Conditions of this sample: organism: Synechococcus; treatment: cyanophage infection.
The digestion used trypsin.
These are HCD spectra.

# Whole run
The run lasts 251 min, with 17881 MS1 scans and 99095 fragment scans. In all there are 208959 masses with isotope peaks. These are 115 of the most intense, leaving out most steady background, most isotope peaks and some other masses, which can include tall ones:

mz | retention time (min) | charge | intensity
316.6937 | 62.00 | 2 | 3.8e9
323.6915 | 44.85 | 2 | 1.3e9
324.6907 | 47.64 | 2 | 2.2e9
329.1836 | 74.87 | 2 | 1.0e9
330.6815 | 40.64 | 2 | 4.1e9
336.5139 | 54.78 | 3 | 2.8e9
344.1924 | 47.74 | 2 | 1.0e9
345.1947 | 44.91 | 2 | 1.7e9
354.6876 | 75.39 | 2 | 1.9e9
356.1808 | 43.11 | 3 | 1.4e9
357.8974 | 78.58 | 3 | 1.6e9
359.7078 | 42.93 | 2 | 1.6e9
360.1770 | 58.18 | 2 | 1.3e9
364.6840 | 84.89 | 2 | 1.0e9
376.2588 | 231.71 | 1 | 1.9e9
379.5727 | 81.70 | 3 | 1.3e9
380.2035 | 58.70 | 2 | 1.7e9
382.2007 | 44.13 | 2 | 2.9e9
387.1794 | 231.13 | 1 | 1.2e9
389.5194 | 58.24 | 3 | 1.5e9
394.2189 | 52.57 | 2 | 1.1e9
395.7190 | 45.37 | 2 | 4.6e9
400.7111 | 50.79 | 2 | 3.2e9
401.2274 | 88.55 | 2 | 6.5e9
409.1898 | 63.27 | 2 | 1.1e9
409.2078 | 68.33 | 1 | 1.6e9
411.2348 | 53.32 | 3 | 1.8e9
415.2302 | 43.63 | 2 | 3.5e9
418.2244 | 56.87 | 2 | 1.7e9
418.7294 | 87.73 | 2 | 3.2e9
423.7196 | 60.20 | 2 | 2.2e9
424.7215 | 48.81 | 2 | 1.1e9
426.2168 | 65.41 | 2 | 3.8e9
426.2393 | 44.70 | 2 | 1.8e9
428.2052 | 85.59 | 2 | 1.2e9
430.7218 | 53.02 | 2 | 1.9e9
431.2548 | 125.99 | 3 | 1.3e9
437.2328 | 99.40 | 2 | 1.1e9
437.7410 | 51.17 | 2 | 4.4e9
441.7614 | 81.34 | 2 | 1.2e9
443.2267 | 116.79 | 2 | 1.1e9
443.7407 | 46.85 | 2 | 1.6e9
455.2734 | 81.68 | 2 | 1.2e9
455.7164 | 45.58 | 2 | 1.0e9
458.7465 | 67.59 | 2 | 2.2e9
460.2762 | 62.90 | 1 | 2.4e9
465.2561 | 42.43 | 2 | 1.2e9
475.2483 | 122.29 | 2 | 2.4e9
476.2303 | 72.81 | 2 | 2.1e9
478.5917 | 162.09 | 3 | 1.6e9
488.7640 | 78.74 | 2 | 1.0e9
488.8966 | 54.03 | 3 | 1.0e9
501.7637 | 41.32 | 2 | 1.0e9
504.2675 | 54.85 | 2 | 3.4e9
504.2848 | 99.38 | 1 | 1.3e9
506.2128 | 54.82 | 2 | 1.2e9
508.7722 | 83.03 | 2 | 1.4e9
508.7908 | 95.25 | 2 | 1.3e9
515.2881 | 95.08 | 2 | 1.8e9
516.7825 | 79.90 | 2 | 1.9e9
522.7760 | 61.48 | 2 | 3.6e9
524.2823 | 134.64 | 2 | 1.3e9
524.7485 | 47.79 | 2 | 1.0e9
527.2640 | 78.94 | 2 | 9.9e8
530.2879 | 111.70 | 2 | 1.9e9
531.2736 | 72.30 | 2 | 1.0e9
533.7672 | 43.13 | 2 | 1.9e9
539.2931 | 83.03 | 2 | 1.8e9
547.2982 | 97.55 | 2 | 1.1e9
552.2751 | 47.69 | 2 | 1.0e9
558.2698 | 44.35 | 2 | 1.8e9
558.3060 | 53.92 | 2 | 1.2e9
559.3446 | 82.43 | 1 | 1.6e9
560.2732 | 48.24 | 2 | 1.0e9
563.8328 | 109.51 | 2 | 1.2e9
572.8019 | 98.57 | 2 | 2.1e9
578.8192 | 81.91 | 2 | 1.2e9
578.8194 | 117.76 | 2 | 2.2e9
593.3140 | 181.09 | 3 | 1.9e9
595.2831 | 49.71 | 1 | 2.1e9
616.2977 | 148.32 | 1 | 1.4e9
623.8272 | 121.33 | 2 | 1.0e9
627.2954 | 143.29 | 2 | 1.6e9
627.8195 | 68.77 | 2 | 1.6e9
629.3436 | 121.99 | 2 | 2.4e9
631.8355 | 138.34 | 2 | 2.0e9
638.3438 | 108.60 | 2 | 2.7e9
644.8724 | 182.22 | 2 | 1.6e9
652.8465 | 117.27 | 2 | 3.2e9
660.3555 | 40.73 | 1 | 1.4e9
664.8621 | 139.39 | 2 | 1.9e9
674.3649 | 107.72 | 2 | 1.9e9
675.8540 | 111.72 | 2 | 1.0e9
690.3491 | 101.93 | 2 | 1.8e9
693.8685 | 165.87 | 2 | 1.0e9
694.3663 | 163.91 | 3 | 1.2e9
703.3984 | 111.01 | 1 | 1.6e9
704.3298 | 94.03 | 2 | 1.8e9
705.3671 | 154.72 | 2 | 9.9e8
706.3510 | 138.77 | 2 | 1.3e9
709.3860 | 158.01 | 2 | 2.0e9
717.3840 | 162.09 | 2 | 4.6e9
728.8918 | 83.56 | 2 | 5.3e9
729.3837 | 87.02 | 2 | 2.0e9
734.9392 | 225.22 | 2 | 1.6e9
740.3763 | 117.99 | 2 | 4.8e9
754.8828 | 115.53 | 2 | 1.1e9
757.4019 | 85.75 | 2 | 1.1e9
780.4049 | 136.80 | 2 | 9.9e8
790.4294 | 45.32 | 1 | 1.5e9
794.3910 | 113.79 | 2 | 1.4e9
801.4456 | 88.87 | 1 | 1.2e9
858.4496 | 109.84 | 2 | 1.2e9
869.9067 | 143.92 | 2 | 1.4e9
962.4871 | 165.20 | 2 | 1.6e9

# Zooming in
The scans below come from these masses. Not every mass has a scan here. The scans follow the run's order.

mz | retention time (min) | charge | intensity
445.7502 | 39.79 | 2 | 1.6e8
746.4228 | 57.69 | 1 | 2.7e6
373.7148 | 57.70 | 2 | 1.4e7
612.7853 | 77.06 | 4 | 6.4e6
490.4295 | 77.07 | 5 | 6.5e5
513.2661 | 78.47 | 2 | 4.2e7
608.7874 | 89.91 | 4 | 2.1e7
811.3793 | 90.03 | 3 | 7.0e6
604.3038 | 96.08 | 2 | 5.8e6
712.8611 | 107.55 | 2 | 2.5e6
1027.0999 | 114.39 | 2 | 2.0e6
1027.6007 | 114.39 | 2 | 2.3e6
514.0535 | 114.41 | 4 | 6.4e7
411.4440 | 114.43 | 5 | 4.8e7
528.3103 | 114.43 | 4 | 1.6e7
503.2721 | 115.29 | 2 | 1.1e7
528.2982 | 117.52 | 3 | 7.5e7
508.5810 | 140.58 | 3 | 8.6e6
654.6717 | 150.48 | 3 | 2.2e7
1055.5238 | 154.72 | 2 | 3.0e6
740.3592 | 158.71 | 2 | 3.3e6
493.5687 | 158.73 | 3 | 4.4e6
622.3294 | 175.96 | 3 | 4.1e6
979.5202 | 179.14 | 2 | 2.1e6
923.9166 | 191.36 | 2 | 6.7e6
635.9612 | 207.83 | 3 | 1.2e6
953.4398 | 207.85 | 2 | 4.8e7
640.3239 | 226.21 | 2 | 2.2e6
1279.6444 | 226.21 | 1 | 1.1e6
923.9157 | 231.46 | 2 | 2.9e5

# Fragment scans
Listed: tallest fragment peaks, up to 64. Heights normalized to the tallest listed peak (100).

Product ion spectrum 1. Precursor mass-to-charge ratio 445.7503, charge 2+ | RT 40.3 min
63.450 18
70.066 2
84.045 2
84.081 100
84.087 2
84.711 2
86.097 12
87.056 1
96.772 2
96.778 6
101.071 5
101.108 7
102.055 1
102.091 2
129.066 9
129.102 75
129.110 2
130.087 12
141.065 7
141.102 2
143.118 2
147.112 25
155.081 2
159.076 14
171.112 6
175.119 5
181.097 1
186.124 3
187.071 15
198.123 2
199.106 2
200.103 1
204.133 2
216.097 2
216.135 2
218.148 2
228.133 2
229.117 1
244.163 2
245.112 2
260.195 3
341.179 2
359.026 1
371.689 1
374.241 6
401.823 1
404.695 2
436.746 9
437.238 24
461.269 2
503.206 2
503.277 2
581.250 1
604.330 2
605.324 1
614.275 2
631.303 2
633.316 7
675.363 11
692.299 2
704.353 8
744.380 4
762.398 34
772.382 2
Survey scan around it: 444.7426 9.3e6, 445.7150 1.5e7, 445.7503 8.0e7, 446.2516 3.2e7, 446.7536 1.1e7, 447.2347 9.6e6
Likeliest peptide: KSATENIK, probability 80%; alternatively KSATENLK, probability 20%
Matched peaks (first sequence): imm K-NH3 = 84.08 | y1-H2O = 129.10 | y7 = 762.40 | y1 = 147.11 | parent-NH3^2 = 437.24 | y1-NH3 = 130.09 | imm L/I = 86.10 | y6 = 675.36 | parent-H2O^2 = 436.75 | a1 = 101.11 | y3 = 374.24 | b7 = 744.38 | y2 = 260.20 | b6-NH3 = 614.28 | y5 = 604.33 | y4 = 503.28 | b6 = 631.30 | b2-NH3 = 199.11 | b2 = 216.14 | b2-H2O = 198.12 | imm E-H2O = 84.05 | imm E = 102.06 | imm N = 87.06

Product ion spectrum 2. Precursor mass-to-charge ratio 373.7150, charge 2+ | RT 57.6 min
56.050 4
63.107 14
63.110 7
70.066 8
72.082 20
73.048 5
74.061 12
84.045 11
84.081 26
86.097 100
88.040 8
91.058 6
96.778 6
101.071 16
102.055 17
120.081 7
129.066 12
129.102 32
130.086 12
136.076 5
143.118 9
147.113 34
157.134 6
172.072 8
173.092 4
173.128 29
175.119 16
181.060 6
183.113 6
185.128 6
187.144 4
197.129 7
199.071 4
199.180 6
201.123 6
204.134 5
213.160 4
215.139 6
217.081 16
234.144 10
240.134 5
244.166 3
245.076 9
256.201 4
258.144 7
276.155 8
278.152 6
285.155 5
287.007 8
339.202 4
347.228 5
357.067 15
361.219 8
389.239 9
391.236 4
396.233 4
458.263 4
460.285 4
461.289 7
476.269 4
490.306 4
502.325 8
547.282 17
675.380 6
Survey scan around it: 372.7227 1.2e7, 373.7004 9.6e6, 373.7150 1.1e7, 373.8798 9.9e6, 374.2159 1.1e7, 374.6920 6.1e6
Likeliest peptide: AGQVLMK, probability 99%
Matched peaks: imm L/I = 86.10 | y1 = 147.11 | y1-H2O = 129.10 | imm K-NH3 = 84.08 | imm V = 72.08 | a2 = 101.07 | b2 = 129.07 | y1-NH3 = 130.09 | imm Q-NH3 = 84.05 | y6 = 675.38 | y2 = 278.15 | int(GQV) = 285.16 | y4 = 490.31 | y3 = 391.24

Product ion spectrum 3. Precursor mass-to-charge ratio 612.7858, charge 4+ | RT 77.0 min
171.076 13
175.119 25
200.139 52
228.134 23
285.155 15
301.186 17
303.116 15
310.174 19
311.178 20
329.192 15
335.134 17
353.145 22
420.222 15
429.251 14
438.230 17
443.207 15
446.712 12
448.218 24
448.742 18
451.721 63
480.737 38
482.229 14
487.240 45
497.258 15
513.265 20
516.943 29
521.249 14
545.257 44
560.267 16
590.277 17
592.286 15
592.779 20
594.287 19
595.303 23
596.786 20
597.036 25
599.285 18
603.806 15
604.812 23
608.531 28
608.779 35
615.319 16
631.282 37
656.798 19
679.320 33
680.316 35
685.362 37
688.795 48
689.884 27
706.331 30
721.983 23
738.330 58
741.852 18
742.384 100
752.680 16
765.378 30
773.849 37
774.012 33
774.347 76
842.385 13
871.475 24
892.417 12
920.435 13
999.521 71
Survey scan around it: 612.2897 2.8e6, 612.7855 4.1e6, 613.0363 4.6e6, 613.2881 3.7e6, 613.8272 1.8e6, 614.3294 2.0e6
Likeliest peptide: KGVSYTEHAVDGDEPGRDAM[Oxidation]AAR, probability 90%
Matched peaks: y22^3+i = 774.35 | b8^2 = 451.72 | y14^2 = 738.33 | y13^2 = 688.80 | b9^2 = 487.24 | y10^2 = 545.26 | y9^2 = 480.74 | y15^2 = 773.85 | y12^2 = 631.28 | parent-NH3^4+i = 608.78 | b13^2 = 680.32 | y22^3 = 774.01 | b7 = 765.38 | y14-CH4SO^2 = 706.33 | parent-NH3^4 = 608.53 | y1 = 175.12 | parent-CH4SO^4+i = 597.04 | y20^3 = 721.98 | parent-CH4SO^4 = 596.79 | y13-CH4SO^2 = 656.80 | b11^2 = 594.29 | y12-CH4SO^2 = 599.29 | y15-CH4SO^2 = 741.85 | b8-NH3^2 = 443.21 | y16^2 = 842.39

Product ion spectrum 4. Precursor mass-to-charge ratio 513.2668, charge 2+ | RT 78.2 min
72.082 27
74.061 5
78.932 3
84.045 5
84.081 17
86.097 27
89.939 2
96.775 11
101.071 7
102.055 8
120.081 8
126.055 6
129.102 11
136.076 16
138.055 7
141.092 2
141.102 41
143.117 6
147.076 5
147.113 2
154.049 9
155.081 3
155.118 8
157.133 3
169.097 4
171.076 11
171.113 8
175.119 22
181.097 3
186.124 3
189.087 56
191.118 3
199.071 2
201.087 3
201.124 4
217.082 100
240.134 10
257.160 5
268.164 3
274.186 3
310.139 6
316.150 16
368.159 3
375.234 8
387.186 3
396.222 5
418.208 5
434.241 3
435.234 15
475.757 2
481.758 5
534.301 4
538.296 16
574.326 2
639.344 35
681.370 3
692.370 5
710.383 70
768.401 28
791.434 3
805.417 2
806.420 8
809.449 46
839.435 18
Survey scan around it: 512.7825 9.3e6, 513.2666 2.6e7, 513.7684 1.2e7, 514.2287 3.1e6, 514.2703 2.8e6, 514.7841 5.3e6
Likeliest peptide: SEVATYTVR, probability 99%
Matched peaks: b2 = 217.08 | y6 = 710.38 | a2 = 189.09 | y7 = 809.45 | y5 = 639.34 | imm V = 72.08 | y1 = 175.12 | b3 = 316.15 | y4 = 538.30 | imm Y = 136.08 | int(VA) = 171.11 | y3 = 375.23 | imm E = 102.06 | int(VA-CO) = 143.12 | y7-H2O^2 = 396.22 | y2-NH3 = 257.16 | imm E-H2O = 84.05 | y6-H2O = 692.37 | imm T = 74.06 | int(TV) = 201.12 | b4 = 387.19 | y7-H2O = 791.43 | y2 = 274.19 | b2-H2O = 199.07

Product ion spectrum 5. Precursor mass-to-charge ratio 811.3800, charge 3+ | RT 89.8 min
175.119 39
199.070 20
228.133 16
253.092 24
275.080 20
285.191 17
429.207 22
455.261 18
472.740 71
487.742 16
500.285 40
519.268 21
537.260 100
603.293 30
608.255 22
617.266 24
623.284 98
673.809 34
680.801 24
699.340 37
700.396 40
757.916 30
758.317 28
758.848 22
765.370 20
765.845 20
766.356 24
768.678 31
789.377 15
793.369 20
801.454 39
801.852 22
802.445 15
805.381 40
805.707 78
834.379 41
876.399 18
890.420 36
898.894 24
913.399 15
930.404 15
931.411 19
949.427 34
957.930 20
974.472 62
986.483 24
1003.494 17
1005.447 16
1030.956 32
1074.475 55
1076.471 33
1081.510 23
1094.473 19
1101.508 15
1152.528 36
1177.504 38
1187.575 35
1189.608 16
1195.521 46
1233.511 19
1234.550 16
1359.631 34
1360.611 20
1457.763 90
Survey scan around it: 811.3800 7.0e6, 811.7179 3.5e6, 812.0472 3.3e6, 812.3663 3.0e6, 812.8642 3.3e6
Against scan 3, this peptide measures about 16.00 Da lighter. The peaks in common include that scan's b7 and y1. Shifted by that mass, divided by the ion's charge: scan 3's y9^2 to 472.74, y10^2 to 537.26, y12^2 to 623.28, y13^2 to 680.80, y15^2 to 765.85.
Likeliest peptide: KGVSYTEHAVDGDEPGRDAMAAR, probability 99%
Matched peaks: y10^2 = 537.26 | y12^2 = 623.28 | parent-NH3^3 = 805.71 | y9^2 = 472.74 | y20^2 = 1074.48 | y16^2 = 834.38 | parent-H2O^3 = 805.38 | y1 = 175.12 | y22^2 = 1152.53 | b11 = 1187.58 | b13 = 1359.63 | y18^2 = 949.43 | y19^2 = 1030.96 | y22^3 = 768.68 | y17^2 = 898.89 | y6-NH3 = 617.27 | y13^2 = 680.80 | y5 = 519.27 | b15^2 = 793.37 | y13 = 1360.61 | b7 = 765.37 | y15^2 = 765.85 | b3 = 285.19

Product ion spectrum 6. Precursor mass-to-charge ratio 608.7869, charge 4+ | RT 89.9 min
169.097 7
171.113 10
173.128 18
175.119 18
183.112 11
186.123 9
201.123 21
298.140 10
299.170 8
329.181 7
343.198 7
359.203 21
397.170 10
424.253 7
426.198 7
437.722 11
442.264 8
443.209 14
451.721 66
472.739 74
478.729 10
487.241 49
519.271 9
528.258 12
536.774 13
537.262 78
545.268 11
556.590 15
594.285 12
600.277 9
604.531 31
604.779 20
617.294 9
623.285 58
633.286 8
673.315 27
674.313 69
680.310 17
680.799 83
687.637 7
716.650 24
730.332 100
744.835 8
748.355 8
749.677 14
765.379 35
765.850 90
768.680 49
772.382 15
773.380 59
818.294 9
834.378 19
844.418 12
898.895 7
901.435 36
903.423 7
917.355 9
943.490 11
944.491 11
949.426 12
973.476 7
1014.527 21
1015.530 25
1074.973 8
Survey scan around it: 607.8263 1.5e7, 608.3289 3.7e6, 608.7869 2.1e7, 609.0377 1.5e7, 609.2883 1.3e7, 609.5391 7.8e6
The same neutral mass as scan 5, at another charge and at about the same time. Recurring here: scan 5's y10^2, y12^2, y13^2, y15^2, y16^2, y17^2, y18^2 and y22^3.
Likeliest peptide: KGVSYTEHAVDGDEPGRDAMAAR, probability 99%
Matched peaks: y14^2 = 730.33 | y15^2 = 765.85 | y13^2 = 680.80 | y10^2 = 537.26 | y9^2 = 472.74 | b8^2 = 451.72 | y12^2 = 623.29 | y22^3 = 768.68 | b9^2 = 487.24 | b7 = 765.38 | parent-NH3^4 = 604.53 | y20^3 = 716.65 | parent-NH3^4+i = 604.78 | y16^2 = 834.38 | y1 = 175.12 | b13^2 = 680.31 | y16^3 = 556.59 | y7-H2O = 772.38 | y21^3 = 749.68 | b8-NH3^2 = 443.21 | b10^2 = 536.77 | b11^2 = 594.29 | b10-NH3^2 = 528.26 | y18^2 = 949.43 | b9-NH3^2 = 478.73 | int(AV) = 171.11 | y5 = 519.27 | b17^3 = 600.28 | b2 = 186.12 | b14^2 = 744.84 | y18^3 = 633.29 | b7-NH3 = 748.36 | b2-NH3 = 169.10 | y17^2 = 898.90 | y19^3 = 687.64 | b9 = 973.48

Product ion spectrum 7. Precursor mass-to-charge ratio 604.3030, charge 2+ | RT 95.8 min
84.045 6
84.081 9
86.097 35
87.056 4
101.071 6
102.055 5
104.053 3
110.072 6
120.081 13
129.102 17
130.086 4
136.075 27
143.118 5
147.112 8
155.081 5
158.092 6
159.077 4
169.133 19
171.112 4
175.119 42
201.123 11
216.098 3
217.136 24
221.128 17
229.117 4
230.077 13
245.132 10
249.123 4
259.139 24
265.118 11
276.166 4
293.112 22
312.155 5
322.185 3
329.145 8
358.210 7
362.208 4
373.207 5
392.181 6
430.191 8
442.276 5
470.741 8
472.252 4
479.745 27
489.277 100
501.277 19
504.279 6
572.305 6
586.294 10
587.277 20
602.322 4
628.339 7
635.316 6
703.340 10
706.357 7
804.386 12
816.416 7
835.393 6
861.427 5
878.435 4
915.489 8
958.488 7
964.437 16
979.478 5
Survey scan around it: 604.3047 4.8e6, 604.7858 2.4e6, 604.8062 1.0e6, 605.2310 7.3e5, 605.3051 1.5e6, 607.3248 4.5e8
Likeliest peptide: YEVLSDPQTR, probability 99%
Matched peaks: y1 = 175.12 | imm L/I = 86.10 | imm Y = 136.08 | y2-NH3 = 259.14 | b2 = 293.11 | y4 = 501.28 | a2 = 265.12 | y6 = 703.34 | y8 = 915.49 | y7 = 816.42 | y1-NH3 = 158.09 | b3 = 392.18 | imm E-H2O = 84.05 | imm Q = 101.07 | imm E = 102.06 | y2 = 276.17

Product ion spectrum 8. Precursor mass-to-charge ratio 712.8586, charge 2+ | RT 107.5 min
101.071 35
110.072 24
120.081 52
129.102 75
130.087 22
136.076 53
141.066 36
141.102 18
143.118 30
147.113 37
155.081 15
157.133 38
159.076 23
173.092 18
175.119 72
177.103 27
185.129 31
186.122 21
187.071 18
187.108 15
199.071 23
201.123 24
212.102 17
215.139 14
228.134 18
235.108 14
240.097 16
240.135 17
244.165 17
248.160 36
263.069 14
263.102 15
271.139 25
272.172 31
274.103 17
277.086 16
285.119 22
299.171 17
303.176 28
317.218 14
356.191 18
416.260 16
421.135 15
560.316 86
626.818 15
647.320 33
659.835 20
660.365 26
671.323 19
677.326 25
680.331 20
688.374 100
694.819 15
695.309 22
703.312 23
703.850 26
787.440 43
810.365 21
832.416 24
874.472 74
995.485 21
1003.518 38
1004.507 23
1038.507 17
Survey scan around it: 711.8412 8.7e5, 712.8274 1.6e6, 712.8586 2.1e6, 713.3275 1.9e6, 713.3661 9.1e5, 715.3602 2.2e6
Likeliest peptide: ATGTVK[Carbamidomethyl]WFNDTK, probability 40%
Matched peaks: y1-H2O = 129.10 | imm F = 120.08 | y1 = 147.11 | y2 = 248.16 | parent-H2O^2 = 703.85 | y1-NH3 = 130.09 | y7 = 995.49 | y6 = 810.37 | b2 = 173.09 | b6-H2O^2 = 299.17 | b3-H2O = 212.10 | b2-H2O = 155.08 | y10^2 = 626.82

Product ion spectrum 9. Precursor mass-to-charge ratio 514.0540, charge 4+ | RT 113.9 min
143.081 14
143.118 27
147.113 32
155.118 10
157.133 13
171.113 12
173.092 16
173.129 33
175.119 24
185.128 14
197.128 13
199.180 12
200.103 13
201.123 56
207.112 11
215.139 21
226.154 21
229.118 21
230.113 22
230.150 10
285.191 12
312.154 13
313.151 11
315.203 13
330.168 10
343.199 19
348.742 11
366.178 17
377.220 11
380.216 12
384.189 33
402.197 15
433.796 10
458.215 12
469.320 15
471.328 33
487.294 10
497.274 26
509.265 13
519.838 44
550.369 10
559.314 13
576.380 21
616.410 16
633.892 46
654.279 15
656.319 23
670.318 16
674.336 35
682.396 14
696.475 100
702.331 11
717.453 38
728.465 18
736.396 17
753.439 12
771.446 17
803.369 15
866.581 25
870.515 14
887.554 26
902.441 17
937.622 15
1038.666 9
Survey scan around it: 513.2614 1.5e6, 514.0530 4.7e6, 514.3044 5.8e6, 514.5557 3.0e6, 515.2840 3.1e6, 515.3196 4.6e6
Likeliest peptide: VTKEESIDLTAGIPKPVKK, probability 99%
Matched peaks: y6 = 696.48 | b2 = 201.12 | y12^2 = 633.89 | y10^2 = 519.84 | b6 = 674.34 | y4 = 471.33 | a2 = 173.13 | y1 = 147.11 | int(GI-CO) = 143.12 | y8 = 866.58 | b6-H2O = 656.32 | int(TAG) = 230.11 | int(ID) = 229.12 | int(PK) = 226.15 | y11^2 = 576.38 | int(LT) = 215.14 | int(LTAG) = 343.20 | b8 = 902.44 | int(TA) = 173.09 | y9 = 937.62 | int(PV) = 197.13 | int(ESI-H2O) = 312.15 | int(GI) = 171.11 | y6^2 = 348.74 | int(TK) = 230.15 | int(ESI) = 330.17 | int(PKPVK) = 550.37 | y8^2 = 433.80 | y10 = 1038.67

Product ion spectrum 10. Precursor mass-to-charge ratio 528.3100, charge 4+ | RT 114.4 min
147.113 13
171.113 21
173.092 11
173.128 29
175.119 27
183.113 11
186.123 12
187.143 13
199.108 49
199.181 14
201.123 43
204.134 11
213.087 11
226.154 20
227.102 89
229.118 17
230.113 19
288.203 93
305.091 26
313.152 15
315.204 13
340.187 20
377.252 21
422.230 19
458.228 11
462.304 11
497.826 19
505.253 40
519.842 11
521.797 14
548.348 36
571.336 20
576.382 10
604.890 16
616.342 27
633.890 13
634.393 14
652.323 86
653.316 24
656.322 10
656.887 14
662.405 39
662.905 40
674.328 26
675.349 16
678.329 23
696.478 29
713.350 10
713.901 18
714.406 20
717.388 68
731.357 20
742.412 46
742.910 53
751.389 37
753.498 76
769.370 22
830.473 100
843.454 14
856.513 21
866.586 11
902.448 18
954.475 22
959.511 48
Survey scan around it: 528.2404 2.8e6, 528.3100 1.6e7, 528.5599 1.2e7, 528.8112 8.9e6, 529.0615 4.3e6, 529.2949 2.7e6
Likeliest peptide: VTKEESIDLTAGIPKPVK[Carbamidomethyl]K, probability 35%; alternatively VTKEESIDLTAGIPK[Carbamidomethyl]PVKK, probability 30%; alternatively VTKEESIDLTAGIPKPVKK[Carbamidomethyl], probability 5%
Matched peaks (first sequence): y6 = 753.50 | b2 = 201.12 | y12^2+i = 662.91 | y12^2 = 662.41 | y10^2 = 548.35 | a2 = 173.13 | y6^2 = 377.25 | int(TAG) = 230.11 | y9^2 = 497.83 | b8 = 902.45 | y11^2 = 604.89 | y1 = 147.11 | y2-NH3 = 315.20 | y8^2 = 462.30 | y7 = 866.59 | b2-H2O = 183.11 | b6-H2O = 656.32

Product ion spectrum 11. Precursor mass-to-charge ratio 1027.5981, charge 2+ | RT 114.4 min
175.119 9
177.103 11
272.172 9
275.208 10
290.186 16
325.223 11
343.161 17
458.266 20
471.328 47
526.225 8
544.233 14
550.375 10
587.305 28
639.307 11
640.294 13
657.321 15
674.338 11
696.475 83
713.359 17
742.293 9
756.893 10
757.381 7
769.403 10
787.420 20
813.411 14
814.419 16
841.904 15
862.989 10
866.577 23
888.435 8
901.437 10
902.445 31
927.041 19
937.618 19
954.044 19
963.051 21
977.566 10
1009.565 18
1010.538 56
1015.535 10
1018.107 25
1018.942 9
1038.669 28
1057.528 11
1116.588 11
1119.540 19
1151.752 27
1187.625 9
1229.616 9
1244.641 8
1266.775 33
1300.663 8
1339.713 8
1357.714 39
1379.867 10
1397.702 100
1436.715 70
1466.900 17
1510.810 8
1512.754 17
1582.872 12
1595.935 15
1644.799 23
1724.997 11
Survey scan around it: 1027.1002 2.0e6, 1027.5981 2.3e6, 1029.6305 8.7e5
Likeliest peptide: VTKEESIDLTAGIPKPVKK as its M+1 isotope, probability 99%
Matched peaks: y6 = 696.48 | y4 = 471.33 | b13 = 1357.71 | y12 = 1266.78 | b8 = 902.45 | b5 = 587.31 | y10 = 1038.67 | y11 = 1151.75 | parent-H2O^2 = 1018.11 | y8 = 866.58 | b4 = 458.27 | b7 = 787.42 | b18^2 = 954.04 | y9 = 937.62 | y17^2 = 927.04 | y14 = 1466.90 | y15 = 1595.94 | b6-NH3 = 657.32 | b15 = 1582.87 | y16 = 1725.00 | int(KPV) = 325.22 | b6 = 674.34 | b10 = 1116.59 | y18^2 = 977.57 | b9 = 1015.54 | y2 = 275.21 | y13 = 1379.87 | b7-H2O = 769.40 | y16^2 = 862.99 | int(PKPVK) = 550.38 | b11 = 1187.63 | b13-H2O = 1339.71 | b12 = 1244.64

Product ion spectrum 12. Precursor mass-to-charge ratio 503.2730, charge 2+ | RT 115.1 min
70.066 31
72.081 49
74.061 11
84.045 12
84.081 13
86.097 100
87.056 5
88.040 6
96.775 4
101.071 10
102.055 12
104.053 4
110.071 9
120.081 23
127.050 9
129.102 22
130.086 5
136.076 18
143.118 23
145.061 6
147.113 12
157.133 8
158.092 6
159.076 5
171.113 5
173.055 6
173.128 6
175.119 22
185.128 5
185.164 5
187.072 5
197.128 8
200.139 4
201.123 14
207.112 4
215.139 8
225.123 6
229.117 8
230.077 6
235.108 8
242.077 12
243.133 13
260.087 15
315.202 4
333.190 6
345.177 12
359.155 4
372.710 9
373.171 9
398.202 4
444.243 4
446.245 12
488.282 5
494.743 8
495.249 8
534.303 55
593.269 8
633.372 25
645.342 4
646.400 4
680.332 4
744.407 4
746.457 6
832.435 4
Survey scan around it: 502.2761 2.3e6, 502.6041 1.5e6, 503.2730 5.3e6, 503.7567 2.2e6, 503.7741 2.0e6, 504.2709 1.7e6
Likeliest peptide: GSDIVPYVR, probability 99%
Matched peaks: imm L/I = 86.10 | y4 = 534.30 | imm V = 72.08 | imm P = 70.07 | y5 = 633.37 | y1 = 175.12 | imm Y = 136.08 | b3 = 260.09 | int(DI-CO) = 201.12 | b3-H2O = 242.08 | a4 = 345.18 | b2-H2O = 127.05 | b4 = 373.17 | int(DI) = 229.12 | int(VP) = 197.13 | b2 = 145.06 | imm D = 88.04 | y1-NH3 = 158.09 | y6 = 746.46

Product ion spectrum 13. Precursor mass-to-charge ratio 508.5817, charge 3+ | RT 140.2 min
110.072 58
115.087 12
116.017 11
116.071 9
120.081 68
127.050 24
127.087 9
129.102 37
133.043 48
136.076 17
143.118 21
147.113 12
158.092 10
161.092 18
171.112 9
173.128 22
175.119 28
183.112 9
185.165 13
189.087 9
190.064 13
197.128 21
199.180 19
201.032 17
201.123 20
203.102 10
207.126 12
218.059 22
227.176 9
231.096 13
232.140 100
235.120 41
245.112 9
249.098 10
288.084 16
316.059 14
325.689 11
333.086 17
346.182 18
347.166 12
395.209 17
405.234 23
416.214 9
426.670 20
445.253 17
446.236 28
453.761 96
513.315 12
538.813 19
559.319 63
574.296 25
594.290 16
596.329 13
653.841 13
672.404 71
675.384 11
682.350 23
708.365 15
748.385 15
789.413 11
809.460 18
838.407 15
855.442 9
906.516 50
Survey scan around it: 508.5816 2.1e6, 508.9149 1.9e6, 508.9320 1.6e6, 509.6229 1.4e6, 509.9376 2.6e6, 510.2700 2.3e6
Likeliest peptide: C[Carbamidomethyl]GDDGLPHLIVDGR, probability 99%
Matched peaks: y2 = 232.14 | y8^2 = 453.76 | y6 = 672.40 | y5 = 559.32 | imm H = 110.07 | y8 = 906.52 | a1 = 133.04 | int(PH) = 235.12 | y1 = 175.12 | y4 = 446.24 | y7^2 = 405.23 | y13^2 = 682.35 | b2 = 218.06 | int(GL-CO) = 143.12 | b8^2 = 426.67 | int(LI-CO) = 199.18 | y10^2 = 538.81 | y7 = 809.46 | b3 = 333.09 | int(GDD) = 288.08 | y12^2 = 653.84 | y11^2 = 596.33 | a2 = 190.06 | y3 = 347.17 | int(PHLIVD) = 675.38 | y1-NH3 = 158.09 | int(LI) = 227.18 | int(GL) = 171.11

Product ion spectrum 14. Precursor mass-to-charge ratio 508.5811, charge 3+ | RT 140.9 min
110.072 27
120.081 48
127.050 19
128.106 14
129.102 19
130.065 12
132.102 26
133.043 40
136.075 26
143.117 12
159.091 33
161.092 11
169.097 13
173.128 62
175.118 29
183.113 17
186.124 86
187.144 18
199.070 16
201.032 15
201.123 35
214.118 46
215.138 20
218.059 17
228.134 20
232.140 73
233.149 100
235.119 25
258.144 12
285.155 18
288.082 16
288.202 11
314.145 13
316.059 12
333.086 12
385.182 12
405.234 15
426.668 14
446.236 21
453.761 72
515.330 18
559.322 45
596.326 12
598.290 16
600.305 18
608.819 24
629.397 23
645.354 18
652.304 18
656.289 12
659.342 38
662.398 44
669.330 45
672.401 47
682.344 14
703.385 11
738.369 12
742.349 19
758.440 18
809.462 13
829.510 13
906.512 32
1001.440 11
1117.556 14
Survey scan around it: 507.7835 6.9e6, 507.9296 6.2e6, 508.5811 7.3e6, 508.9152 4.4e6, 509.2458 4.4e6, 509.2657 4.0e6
Same precursor as scan 13. The peaks in common include scan 13's y5, y6, y7, y7^2, y8, y8^2, y11^2 and y13^2.
Likeliest peptide: C[Carbamidomethyl]GDDGLPHLIVDGR, probability 99%
Matched peaks: y2 = 232.14 | y8^2 = 453.76 | y6 = 672.40 | y5 = 559.32 | a1 = 133.04 | y8 = 906.51 | y1 = 175.12 | imm H = 110.07 | y4 = 446.24 | b2 = 218.06 | int(GDD) = 288.08 | y7^2 = 405.23 | y13^2 = 682.34 | b8^2 = 426.67 | y7 = 809.46 | b3 = 333.09 | y11^2 = 596.33

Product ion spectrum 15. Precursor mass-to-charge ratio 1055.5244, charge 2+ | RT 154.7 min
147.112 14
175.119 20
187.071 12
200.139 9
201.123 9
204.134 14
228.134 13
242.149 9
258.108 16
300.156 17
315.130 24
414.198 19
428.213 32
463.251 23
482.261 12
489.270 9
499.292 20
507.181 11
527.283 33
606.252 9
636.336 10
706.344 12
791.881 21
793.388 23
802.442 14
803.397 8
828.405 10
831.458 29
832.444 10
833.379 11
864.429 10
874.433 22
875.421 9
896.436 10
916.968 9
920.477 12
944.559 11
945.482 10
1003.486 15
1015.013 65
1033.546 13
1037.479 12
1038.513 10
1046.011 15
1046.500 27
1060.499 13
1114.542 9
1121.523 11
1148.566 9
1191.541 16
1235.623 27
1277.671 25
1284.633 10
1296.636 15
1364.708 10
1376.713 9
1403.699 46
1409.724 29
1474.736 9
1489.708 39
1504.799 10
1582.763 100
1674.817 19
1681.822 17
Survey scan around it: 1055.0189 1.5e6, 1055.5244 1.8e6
Likeliest peptide: NYNDVQVGDKIEVFDQVK, probability 90%
Matched peaks: y11 = 1277.67 | y14^2 = 802.44 | y1 = 147.11 | b4 = 507.18 | b7 = 833.38 | y5 = 636.34 | y13 = 1504.80 | y7 = 864.43 | y4 = 489.27 | y16^2 = 916.97 | b13 = 1474.74 | b5 = 606.25

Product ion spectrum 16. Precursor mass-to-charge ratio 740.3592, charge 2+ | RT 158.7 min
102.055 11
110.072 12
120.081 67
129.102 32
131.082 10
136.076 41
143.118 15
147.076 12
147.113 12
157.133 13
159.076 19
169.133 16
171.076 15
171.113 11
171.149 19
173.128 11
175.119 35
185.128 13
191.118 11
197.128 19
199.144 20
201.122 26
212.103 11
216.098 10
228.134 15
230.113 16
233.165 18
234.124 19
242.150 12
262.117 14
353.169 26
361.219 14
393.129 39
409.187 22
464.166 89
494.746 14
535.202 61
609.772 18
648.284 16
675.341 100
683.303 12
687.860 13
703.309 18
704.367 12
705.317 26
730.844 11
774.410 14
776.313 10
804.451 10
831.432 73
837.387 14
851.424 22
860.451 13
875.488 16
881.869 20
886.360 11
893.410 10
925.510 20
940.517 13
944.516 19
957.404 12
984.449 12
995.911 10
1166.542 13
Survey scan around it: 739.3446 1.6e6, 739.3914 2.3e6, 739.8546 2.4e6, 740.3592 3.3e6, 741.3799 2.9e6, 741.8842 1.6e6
Likeliest peptide: LFDDHFDIDSVR as its M+1 isotope, probability 80%
Matched peaks: imm F = 120.08 | y1 = 175.12 | y7 = 851.42 | y10^2 = 609.77 | a2 = 233.17 | y3 = 361.22 | y8^2 = 494.75 | y11^2 = 683.30 | imm H = 110.07 | parent-H2O^2 = 730.84

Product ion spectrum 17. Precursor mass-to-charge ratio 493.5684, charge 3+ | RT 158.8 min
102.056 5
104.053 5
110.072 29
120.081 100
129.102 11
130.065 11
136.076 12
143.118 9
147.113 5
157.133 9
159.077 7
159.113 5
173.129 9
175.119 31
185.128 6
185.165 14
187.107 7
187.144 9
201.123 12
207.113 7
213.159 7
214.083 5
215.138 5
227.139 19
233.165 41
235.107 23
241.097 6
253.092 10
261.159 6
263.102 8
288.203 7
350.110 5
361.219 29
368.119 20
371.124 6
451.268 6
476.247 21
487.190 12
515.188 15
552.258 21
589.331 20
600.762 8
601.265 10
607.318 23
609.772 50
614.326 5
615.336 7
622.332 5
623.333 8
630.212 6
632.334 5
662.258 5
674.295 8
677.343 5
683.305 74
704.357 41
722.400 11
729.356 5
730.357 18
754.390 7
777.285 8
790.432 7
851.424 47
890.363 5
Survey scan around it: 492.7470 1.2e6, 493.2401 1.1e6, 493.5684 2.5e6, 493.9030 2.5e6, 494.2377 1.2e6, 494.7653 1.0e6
Likeliest peptide: LFDDHFDIDSVR, probability 99%
Matched peaks: imm F = 120.08 | y11^2 = 683.31 | y10^2 = 609.77 | y7 = 851.42 | y6 = 704.36 | a2 = 233.17 | y1 = 175.12 | y3 = 361.22 | imm H = 110.07 | int(FD-CO) = 235.11 | y4 = 476.25 | y9^2 = 552.26 | int(DDH) = 368.12 | y5 = 589.33 | int(FDDH) = 515.19 | y10-NH3^2 = 601.27 | int(DH) = 253.09 | y10-H2O^2 = 600.76 | int(FD) = 263.10 | y11-H2O^2 = 674.30 | int(SV) = 187.11 | b2 = 261.16 | b7 = 890.36 | int(SV-CO) = 159.11

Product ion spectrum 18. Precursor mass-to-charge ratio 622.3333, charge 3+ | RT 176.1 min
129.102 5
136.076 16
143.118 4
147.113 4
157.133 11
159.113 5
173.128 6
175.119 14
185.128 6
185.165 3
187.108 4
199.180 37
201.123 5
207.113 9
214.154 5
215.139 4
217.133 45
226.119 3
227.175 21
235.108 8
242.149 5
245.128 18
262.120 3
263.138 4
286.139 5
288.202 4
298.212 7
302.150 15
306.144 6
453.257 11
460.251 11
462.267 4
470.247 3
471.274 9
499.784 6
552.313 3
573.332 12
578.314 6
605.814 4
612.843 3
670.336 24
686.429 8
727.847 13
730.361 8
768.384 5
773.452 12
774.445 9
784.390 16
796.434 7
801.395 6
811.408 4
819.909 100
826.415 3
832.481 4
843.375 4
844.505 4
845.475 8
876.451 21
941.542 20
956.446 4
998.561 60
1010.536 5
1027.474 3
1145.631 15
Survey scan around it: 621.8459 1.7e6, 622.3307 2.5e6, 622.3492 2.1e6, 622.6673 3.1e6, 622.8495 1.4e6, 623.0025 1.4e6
Likeliest peptide: LLALDEREEPFTLYR, probability 99%
Matched peaks: y13^2 = 819.91 | a2 = 199.18 | y10^2 = 670.34 | y14^2 = 876.45 | b2 = 227.18 | imm Y = 136.08 | y12^2 = 784.39 | y1 = 175.12 | y11^2 = 727.85 | int(LA-CO) = 157.13 | y6 = 796.43 | b3 = 298.21 | int(LA) = 185.13 | y9^2 = 605.81 | int(TL) = 215.14 | y4 = 552.31
Looks chimeric with: PFGPASLLGVER, 2+, precursor 621.85. Ions: b2 = 245.13 | b3 = 302.15 | y4 = 460.25 | y5 = 573.33 | y7 = 773.45 | y9 = 941.54 | y10 = 998.56 | y11 = 1145.63

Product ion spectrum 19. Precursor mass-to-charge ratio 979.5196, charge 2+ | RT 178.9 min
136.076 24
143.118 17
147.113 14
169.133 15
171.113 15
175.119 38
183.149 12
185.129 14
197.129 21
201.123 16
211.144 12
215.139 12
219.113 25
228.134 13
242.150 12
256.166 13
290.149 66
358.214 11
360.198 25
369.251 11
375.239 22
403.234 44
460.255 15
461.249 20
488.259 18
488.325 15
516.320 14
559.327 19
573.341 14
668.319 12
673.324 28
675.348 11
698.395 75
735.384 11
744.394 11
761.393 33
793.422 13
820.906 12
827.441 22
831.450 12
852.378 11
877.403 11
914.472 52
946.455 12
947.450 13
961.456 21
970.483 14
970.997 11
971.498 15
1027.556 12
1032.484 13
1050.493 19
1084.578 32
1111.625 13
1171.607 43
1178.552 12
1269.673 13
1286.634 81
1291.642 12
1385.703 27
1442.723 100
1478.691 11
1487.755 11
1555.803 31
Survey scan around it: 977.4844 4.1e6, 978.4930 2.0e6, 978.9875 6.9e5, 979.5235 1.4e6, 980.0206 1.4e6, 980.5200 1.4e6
Likeliest peptide: FAALLGVDSGLSEPIQGQR, probability 99%
Matched peaks: y14 = 1442.72 | y12 = 1286.63 | y6 = 698.40 | b3 = 290.15 | y8 = 914.47 | b4 = 403.23 | y11 = 1171.61 | y1 = 175.12 | y10 = 1084.58 | y15 = 1555.80 | y13 = 1385.70 | y3 = 360.20 | b2 = 219.11 | a4 = 375.24 | y7 = 827.44 | y4 = 488.26 | int(LG-CO) = 143.12 | int(LS) = 201.12 | parent-NH3^2+i = 971.50 | a5 = 488.33 | int(LG) = 171.11 | b6 = 573.34 | int(AL) = 185.13 | b5 = 516.32 | int(AAL) = 256.17 | int(PI-CO) = 183.15 | y9 = 1027.56 | int(IQ) = 242.15 | int(PI) = 211.14 | parent-NH3^2 = 971.00 | int(AALL) = 369.25

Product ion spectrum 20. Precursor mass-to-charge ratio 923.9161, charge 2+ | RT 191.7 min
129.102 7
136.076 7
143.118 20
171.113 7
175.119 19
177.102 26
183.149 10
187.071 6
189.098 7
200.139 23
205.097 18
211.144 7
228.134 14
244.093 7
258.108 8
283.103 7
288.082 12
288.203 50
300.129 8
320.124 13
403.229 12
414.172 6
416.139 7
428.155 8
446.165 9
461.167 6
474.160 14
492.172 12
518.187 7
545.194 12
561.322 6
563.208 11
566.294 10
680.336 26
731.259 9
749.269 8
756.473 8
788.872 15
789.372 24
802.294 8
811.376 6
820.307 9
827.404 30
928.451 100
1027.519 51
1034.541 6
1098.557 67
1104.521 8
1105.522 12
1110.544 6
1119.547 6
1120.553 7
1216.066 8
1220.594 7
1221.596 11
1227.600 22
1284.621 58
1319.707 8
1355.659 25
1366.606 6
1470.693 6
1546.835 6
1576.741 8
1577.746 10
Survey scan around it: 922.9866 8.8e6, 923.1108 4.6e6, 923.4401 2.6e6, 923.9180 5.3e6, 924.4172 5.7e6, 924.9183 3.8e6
Likeliest peptide: GFDGDAGEAVTFNYDLR, probability 99%
Matched peaks: y7 = 928.45 | y9 = 1098.56 | y11 = 1284.62 | y8 = 1027.52 | y2 = 288.20 | y6 = 827.40 | y5 = 680.34 | a2 = 177.10 | y12 = 1355.66 | y10 = 1227.60 | int(AV-CO) = 143.12 | y1 = 175.12 | b2 = 205.10 | b5-H2O = 474.16 | b3 = 320.12 | int(DGD) = 288.08 | b5 = 492.17 | b6-H2O = 545.19 | y3 = 403.23 | b6 = 563.21 | y4 = 566.29 | b9 = 820.31 | b8-H2O = 731.26 | b8 = 749.27 | b9-H2O = 802.29 | int(AGE) = 258.11 | int(AV) = 171.11 | int(GDA) = 244.09 | imm Y = 136.08 | y13 = 1470.69 | int(DA) = 187.07

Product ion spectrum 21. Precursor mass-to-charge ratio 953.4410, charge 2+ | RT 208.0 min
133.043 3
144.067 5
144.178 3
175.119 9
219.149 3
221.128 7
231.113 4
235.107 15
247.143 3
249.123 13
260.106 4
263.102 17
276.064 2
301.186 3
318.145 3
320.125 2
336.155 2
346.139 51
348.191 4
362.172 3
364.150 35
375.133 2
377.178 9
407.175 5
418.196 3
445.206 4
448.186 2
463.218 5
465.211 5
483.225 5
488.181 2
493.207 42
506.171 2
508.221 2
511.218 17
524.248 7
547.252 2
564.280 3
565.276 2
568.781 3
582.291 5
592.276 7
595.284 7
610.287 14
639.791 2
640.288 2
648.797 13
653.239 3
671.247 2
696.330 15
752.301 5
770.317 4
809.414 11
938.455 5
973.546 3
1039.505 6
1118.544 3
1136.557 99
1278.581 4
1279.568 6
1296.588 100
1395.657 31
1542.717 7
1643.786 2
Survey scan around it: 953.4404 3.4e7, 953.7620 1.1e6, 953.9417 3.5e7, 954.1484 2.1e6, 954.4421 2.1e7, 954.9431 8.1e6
Likeliest peptide: DFTFVC[Carbamidomethyl]PTEITAFSDR, probability 99%
Matched peaks: y11 = 1296.59 | y10 = 1136.56 | b3-H2O = 346.14 | b4-H2O = 493.21 | b3 = 364.15 | y12 = 1395.66 | b4 = 511.22 | b2 = 263.10 | y6 = 696.33 | a2 = 235.11 | b5 = 610.29 | y11^2 = 648.80 | int(FT) = 249.12 | y7 = 809.41 | y1 = 175.12 | y3 = 377.18 | y13 = 1542.72 | y4 = 524.25 | b5-H2O = 592.28 | int(FT-CO) = 221.13 | y5 = 595.28 | y9 = 1039.51 | y11-NH3 = 1279.57 | int(FVC[Carbamidomethyl]) = 407.18 | a5 = 582.29 | y8 = 938.46 | a4 = 483.23 | b6-H2O = 752.30 | int(TFV) = 348.19 | b6 = 770.32 | int(FT-H2O) = 231.11 | int(VC[Carbamidomethyl]) = 260.11 | y11-H2O = 1278.58 | y10-H2O = 1118.54 | y10^2 = 568.78 | imm C(cam) = 133.04 | int(FV-CO) = 219.15 | int(FV) = 247.14 | y11-NH3^2 = 640.29 | int(C[Carbamidomethyl]PTE) = 488.18 | y11-H2O^2 = 639.79 | a3 = 336.16 | int(TFVC[Carbamidomethyl]) = 508.22

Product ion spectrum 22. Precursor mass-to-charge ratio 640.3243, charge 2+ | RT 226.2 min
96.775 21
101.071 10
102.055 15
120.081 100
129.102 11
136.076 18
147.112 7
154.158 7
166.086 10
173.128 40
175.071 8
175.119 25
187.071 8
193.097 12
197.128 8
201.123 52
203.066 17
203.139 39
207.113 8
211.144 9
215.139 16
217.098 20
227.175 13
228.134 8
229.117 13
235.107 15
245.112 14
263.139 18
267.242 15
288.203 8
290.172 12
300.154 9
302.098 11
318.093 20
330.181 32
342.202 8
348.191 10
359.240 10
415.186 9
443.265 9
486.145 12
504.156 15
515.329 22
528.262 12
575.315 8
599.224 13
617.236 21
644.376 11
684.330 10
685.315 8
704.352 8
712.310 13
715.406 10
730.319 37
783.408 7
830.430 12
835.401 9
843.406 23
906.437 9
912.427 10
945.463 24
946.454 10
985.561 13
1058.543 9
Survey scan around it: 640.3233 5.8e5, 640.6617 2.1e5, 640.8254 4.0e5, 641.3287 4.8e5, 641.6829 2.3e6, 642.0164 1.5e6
Likeliest peptide: SDDADLLLFSLA, probability 99%
Matched peaks: imm F = 120.08 | y2 = 203.14 | b7 = 730.32 | int(LFS-H2O) = 330.18 | b8 = 843.41 | b6 = 617.24 | b3 = 318.09 | b2 = 203.07 | b5 = 504.16 | b7-H2O = 712.31 | b6-H2O = 599.22 | y3 = 290.17 | b5-H2O = 486.15 | int(DDA) = 302.10 | int(LFS) = 348.19 | int(ADL) = 300.15 | a2 = 175.07 | int(DLL) = 342.20

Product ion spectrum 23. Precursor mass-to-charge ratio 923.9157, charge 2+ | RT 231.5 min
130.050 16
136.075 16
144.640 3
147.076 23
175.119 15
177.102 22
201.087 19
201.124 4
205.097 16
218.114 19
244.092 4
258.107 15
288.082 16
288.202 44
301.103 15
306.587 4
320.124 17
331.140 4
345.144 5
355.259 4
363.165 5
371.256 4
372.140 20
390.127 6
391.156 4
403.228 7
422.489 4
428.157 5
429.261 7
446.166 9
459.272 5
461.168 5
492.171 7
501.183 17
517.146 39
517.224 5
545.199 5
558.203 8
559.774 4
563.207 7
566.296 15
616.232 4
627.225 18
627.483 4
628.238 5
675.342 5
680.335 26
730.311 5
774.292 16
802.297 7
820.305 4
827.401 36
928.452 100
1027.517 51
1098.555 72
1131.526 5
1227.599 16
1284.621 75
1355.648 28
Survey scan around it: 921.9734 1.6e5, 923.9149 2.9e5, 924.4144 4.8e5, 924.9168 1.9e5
Same precursor as scan 20, but 40 min later. The peaks in common include scan 20's y5, y6, y7, y8, y9, y10, y11 and y12.
Likeliest peptide: GFDGDAGEAVTFNYDLR, probability 99%
Matched peaks: y7 = 928.45 | y11 = 1284.62 | y9 = 1098.56 | y8 = 1027.52 | y2 = 288.20 | y6 = 827.40 | y12 = 1355.65 | y5 = 680.34 | a2 = 177.10 | int(EA) = 201.09 | b3 = 320.12 | b2 = 205.10 | y10 = 1227.60 | int(DGD) = 288.08 | imm Y = 136.08 | int(AGE) = 258.11 | y1 = 175.12 | y4 = 566.30 | b5 = 492.17 | b9-H2O = 802.30 | y3 = 403.23 | b6 = 563.21 | int(TFN) = 363.17 | b6-H2O = 545.20 | int(GDA) = 244.09 | b9 = 820.31 | int(VT) = 201.12

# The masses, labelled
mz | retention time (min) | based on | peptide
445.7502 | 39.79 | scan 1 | KSATENIK (I or L uncertain)
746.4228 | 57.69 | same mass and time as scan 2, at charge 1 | AGQVLMK
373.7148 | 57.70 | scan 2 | AGQVLMK
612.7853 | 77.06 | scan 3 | KGVSYTEHAVDGDEPGRDAM[Oxidation]AAR
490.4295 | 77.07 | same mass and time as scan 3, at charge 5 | KGVSYTEHAVDGDEPGRDAM[Oxidation]AAR
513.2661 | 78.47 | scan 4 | SEVATYTVR
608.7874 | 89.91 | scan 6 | KGVSYTEHAVDGDEPGRDAMAAR
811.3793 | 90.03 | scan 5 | KGVSYTEHAVDGDEPGRDAMAAR
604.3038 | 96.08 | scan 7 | YEVLSDPQTR
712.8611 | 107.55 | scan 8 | ATGTVK[Carbamidomethyl]WFNDTK (only a guess)
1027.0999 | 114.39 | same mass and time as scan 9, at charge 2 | VTKEESIDLTAGIPKPVKK
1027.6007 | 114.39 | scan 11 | VTKEESIDLTAGIPKPVKK as its M+1 isotope
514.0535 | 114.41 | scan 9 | VTKEESIDLTAGIPKPVKK
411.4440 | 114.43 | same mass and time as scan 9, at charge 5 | VTKEESIDLTAGIPKPVKK
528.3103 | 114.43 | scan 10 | VTKEESIDLTAGIPKPVK[Carbamidomethyl]K (only a guess)
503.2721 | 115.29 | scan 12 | GSDIVPYVR
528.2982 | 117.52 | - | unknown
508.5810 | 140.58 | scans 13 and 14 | C[Carbamidomethyl]GDDGLPHLIVDGR
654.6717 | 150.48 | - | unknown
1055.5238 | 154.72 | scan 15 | NYNDVQVGDKIEVFDQVK
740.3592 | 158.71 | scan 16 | LFDDHFDIDSVR as its M+1 isotope (uncertain)
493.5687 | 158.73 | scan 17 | LFDDHFDIDSVR
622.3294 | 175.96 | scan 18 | LLALDEREEPFTLYR
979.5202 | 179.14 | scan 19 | FAALLGVDSGLSEPIQGQR
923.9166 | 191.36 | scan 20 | GFDGDAGEAVTFNYDLR
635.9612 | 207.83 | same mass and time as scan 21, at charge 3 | DFTFVC[Carbamidomethyl]PTEITAFSDR
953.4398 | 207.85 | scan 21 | DFTFVC[Carbamidomethyl]PTEITAFSDR
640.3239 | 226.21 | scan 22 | SDDADLLLFSLA
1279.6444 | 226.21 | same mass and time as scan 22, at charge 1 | SDDADLLLFSLA
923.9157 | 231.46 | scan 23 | GFDGDAGEAVTFNYDLR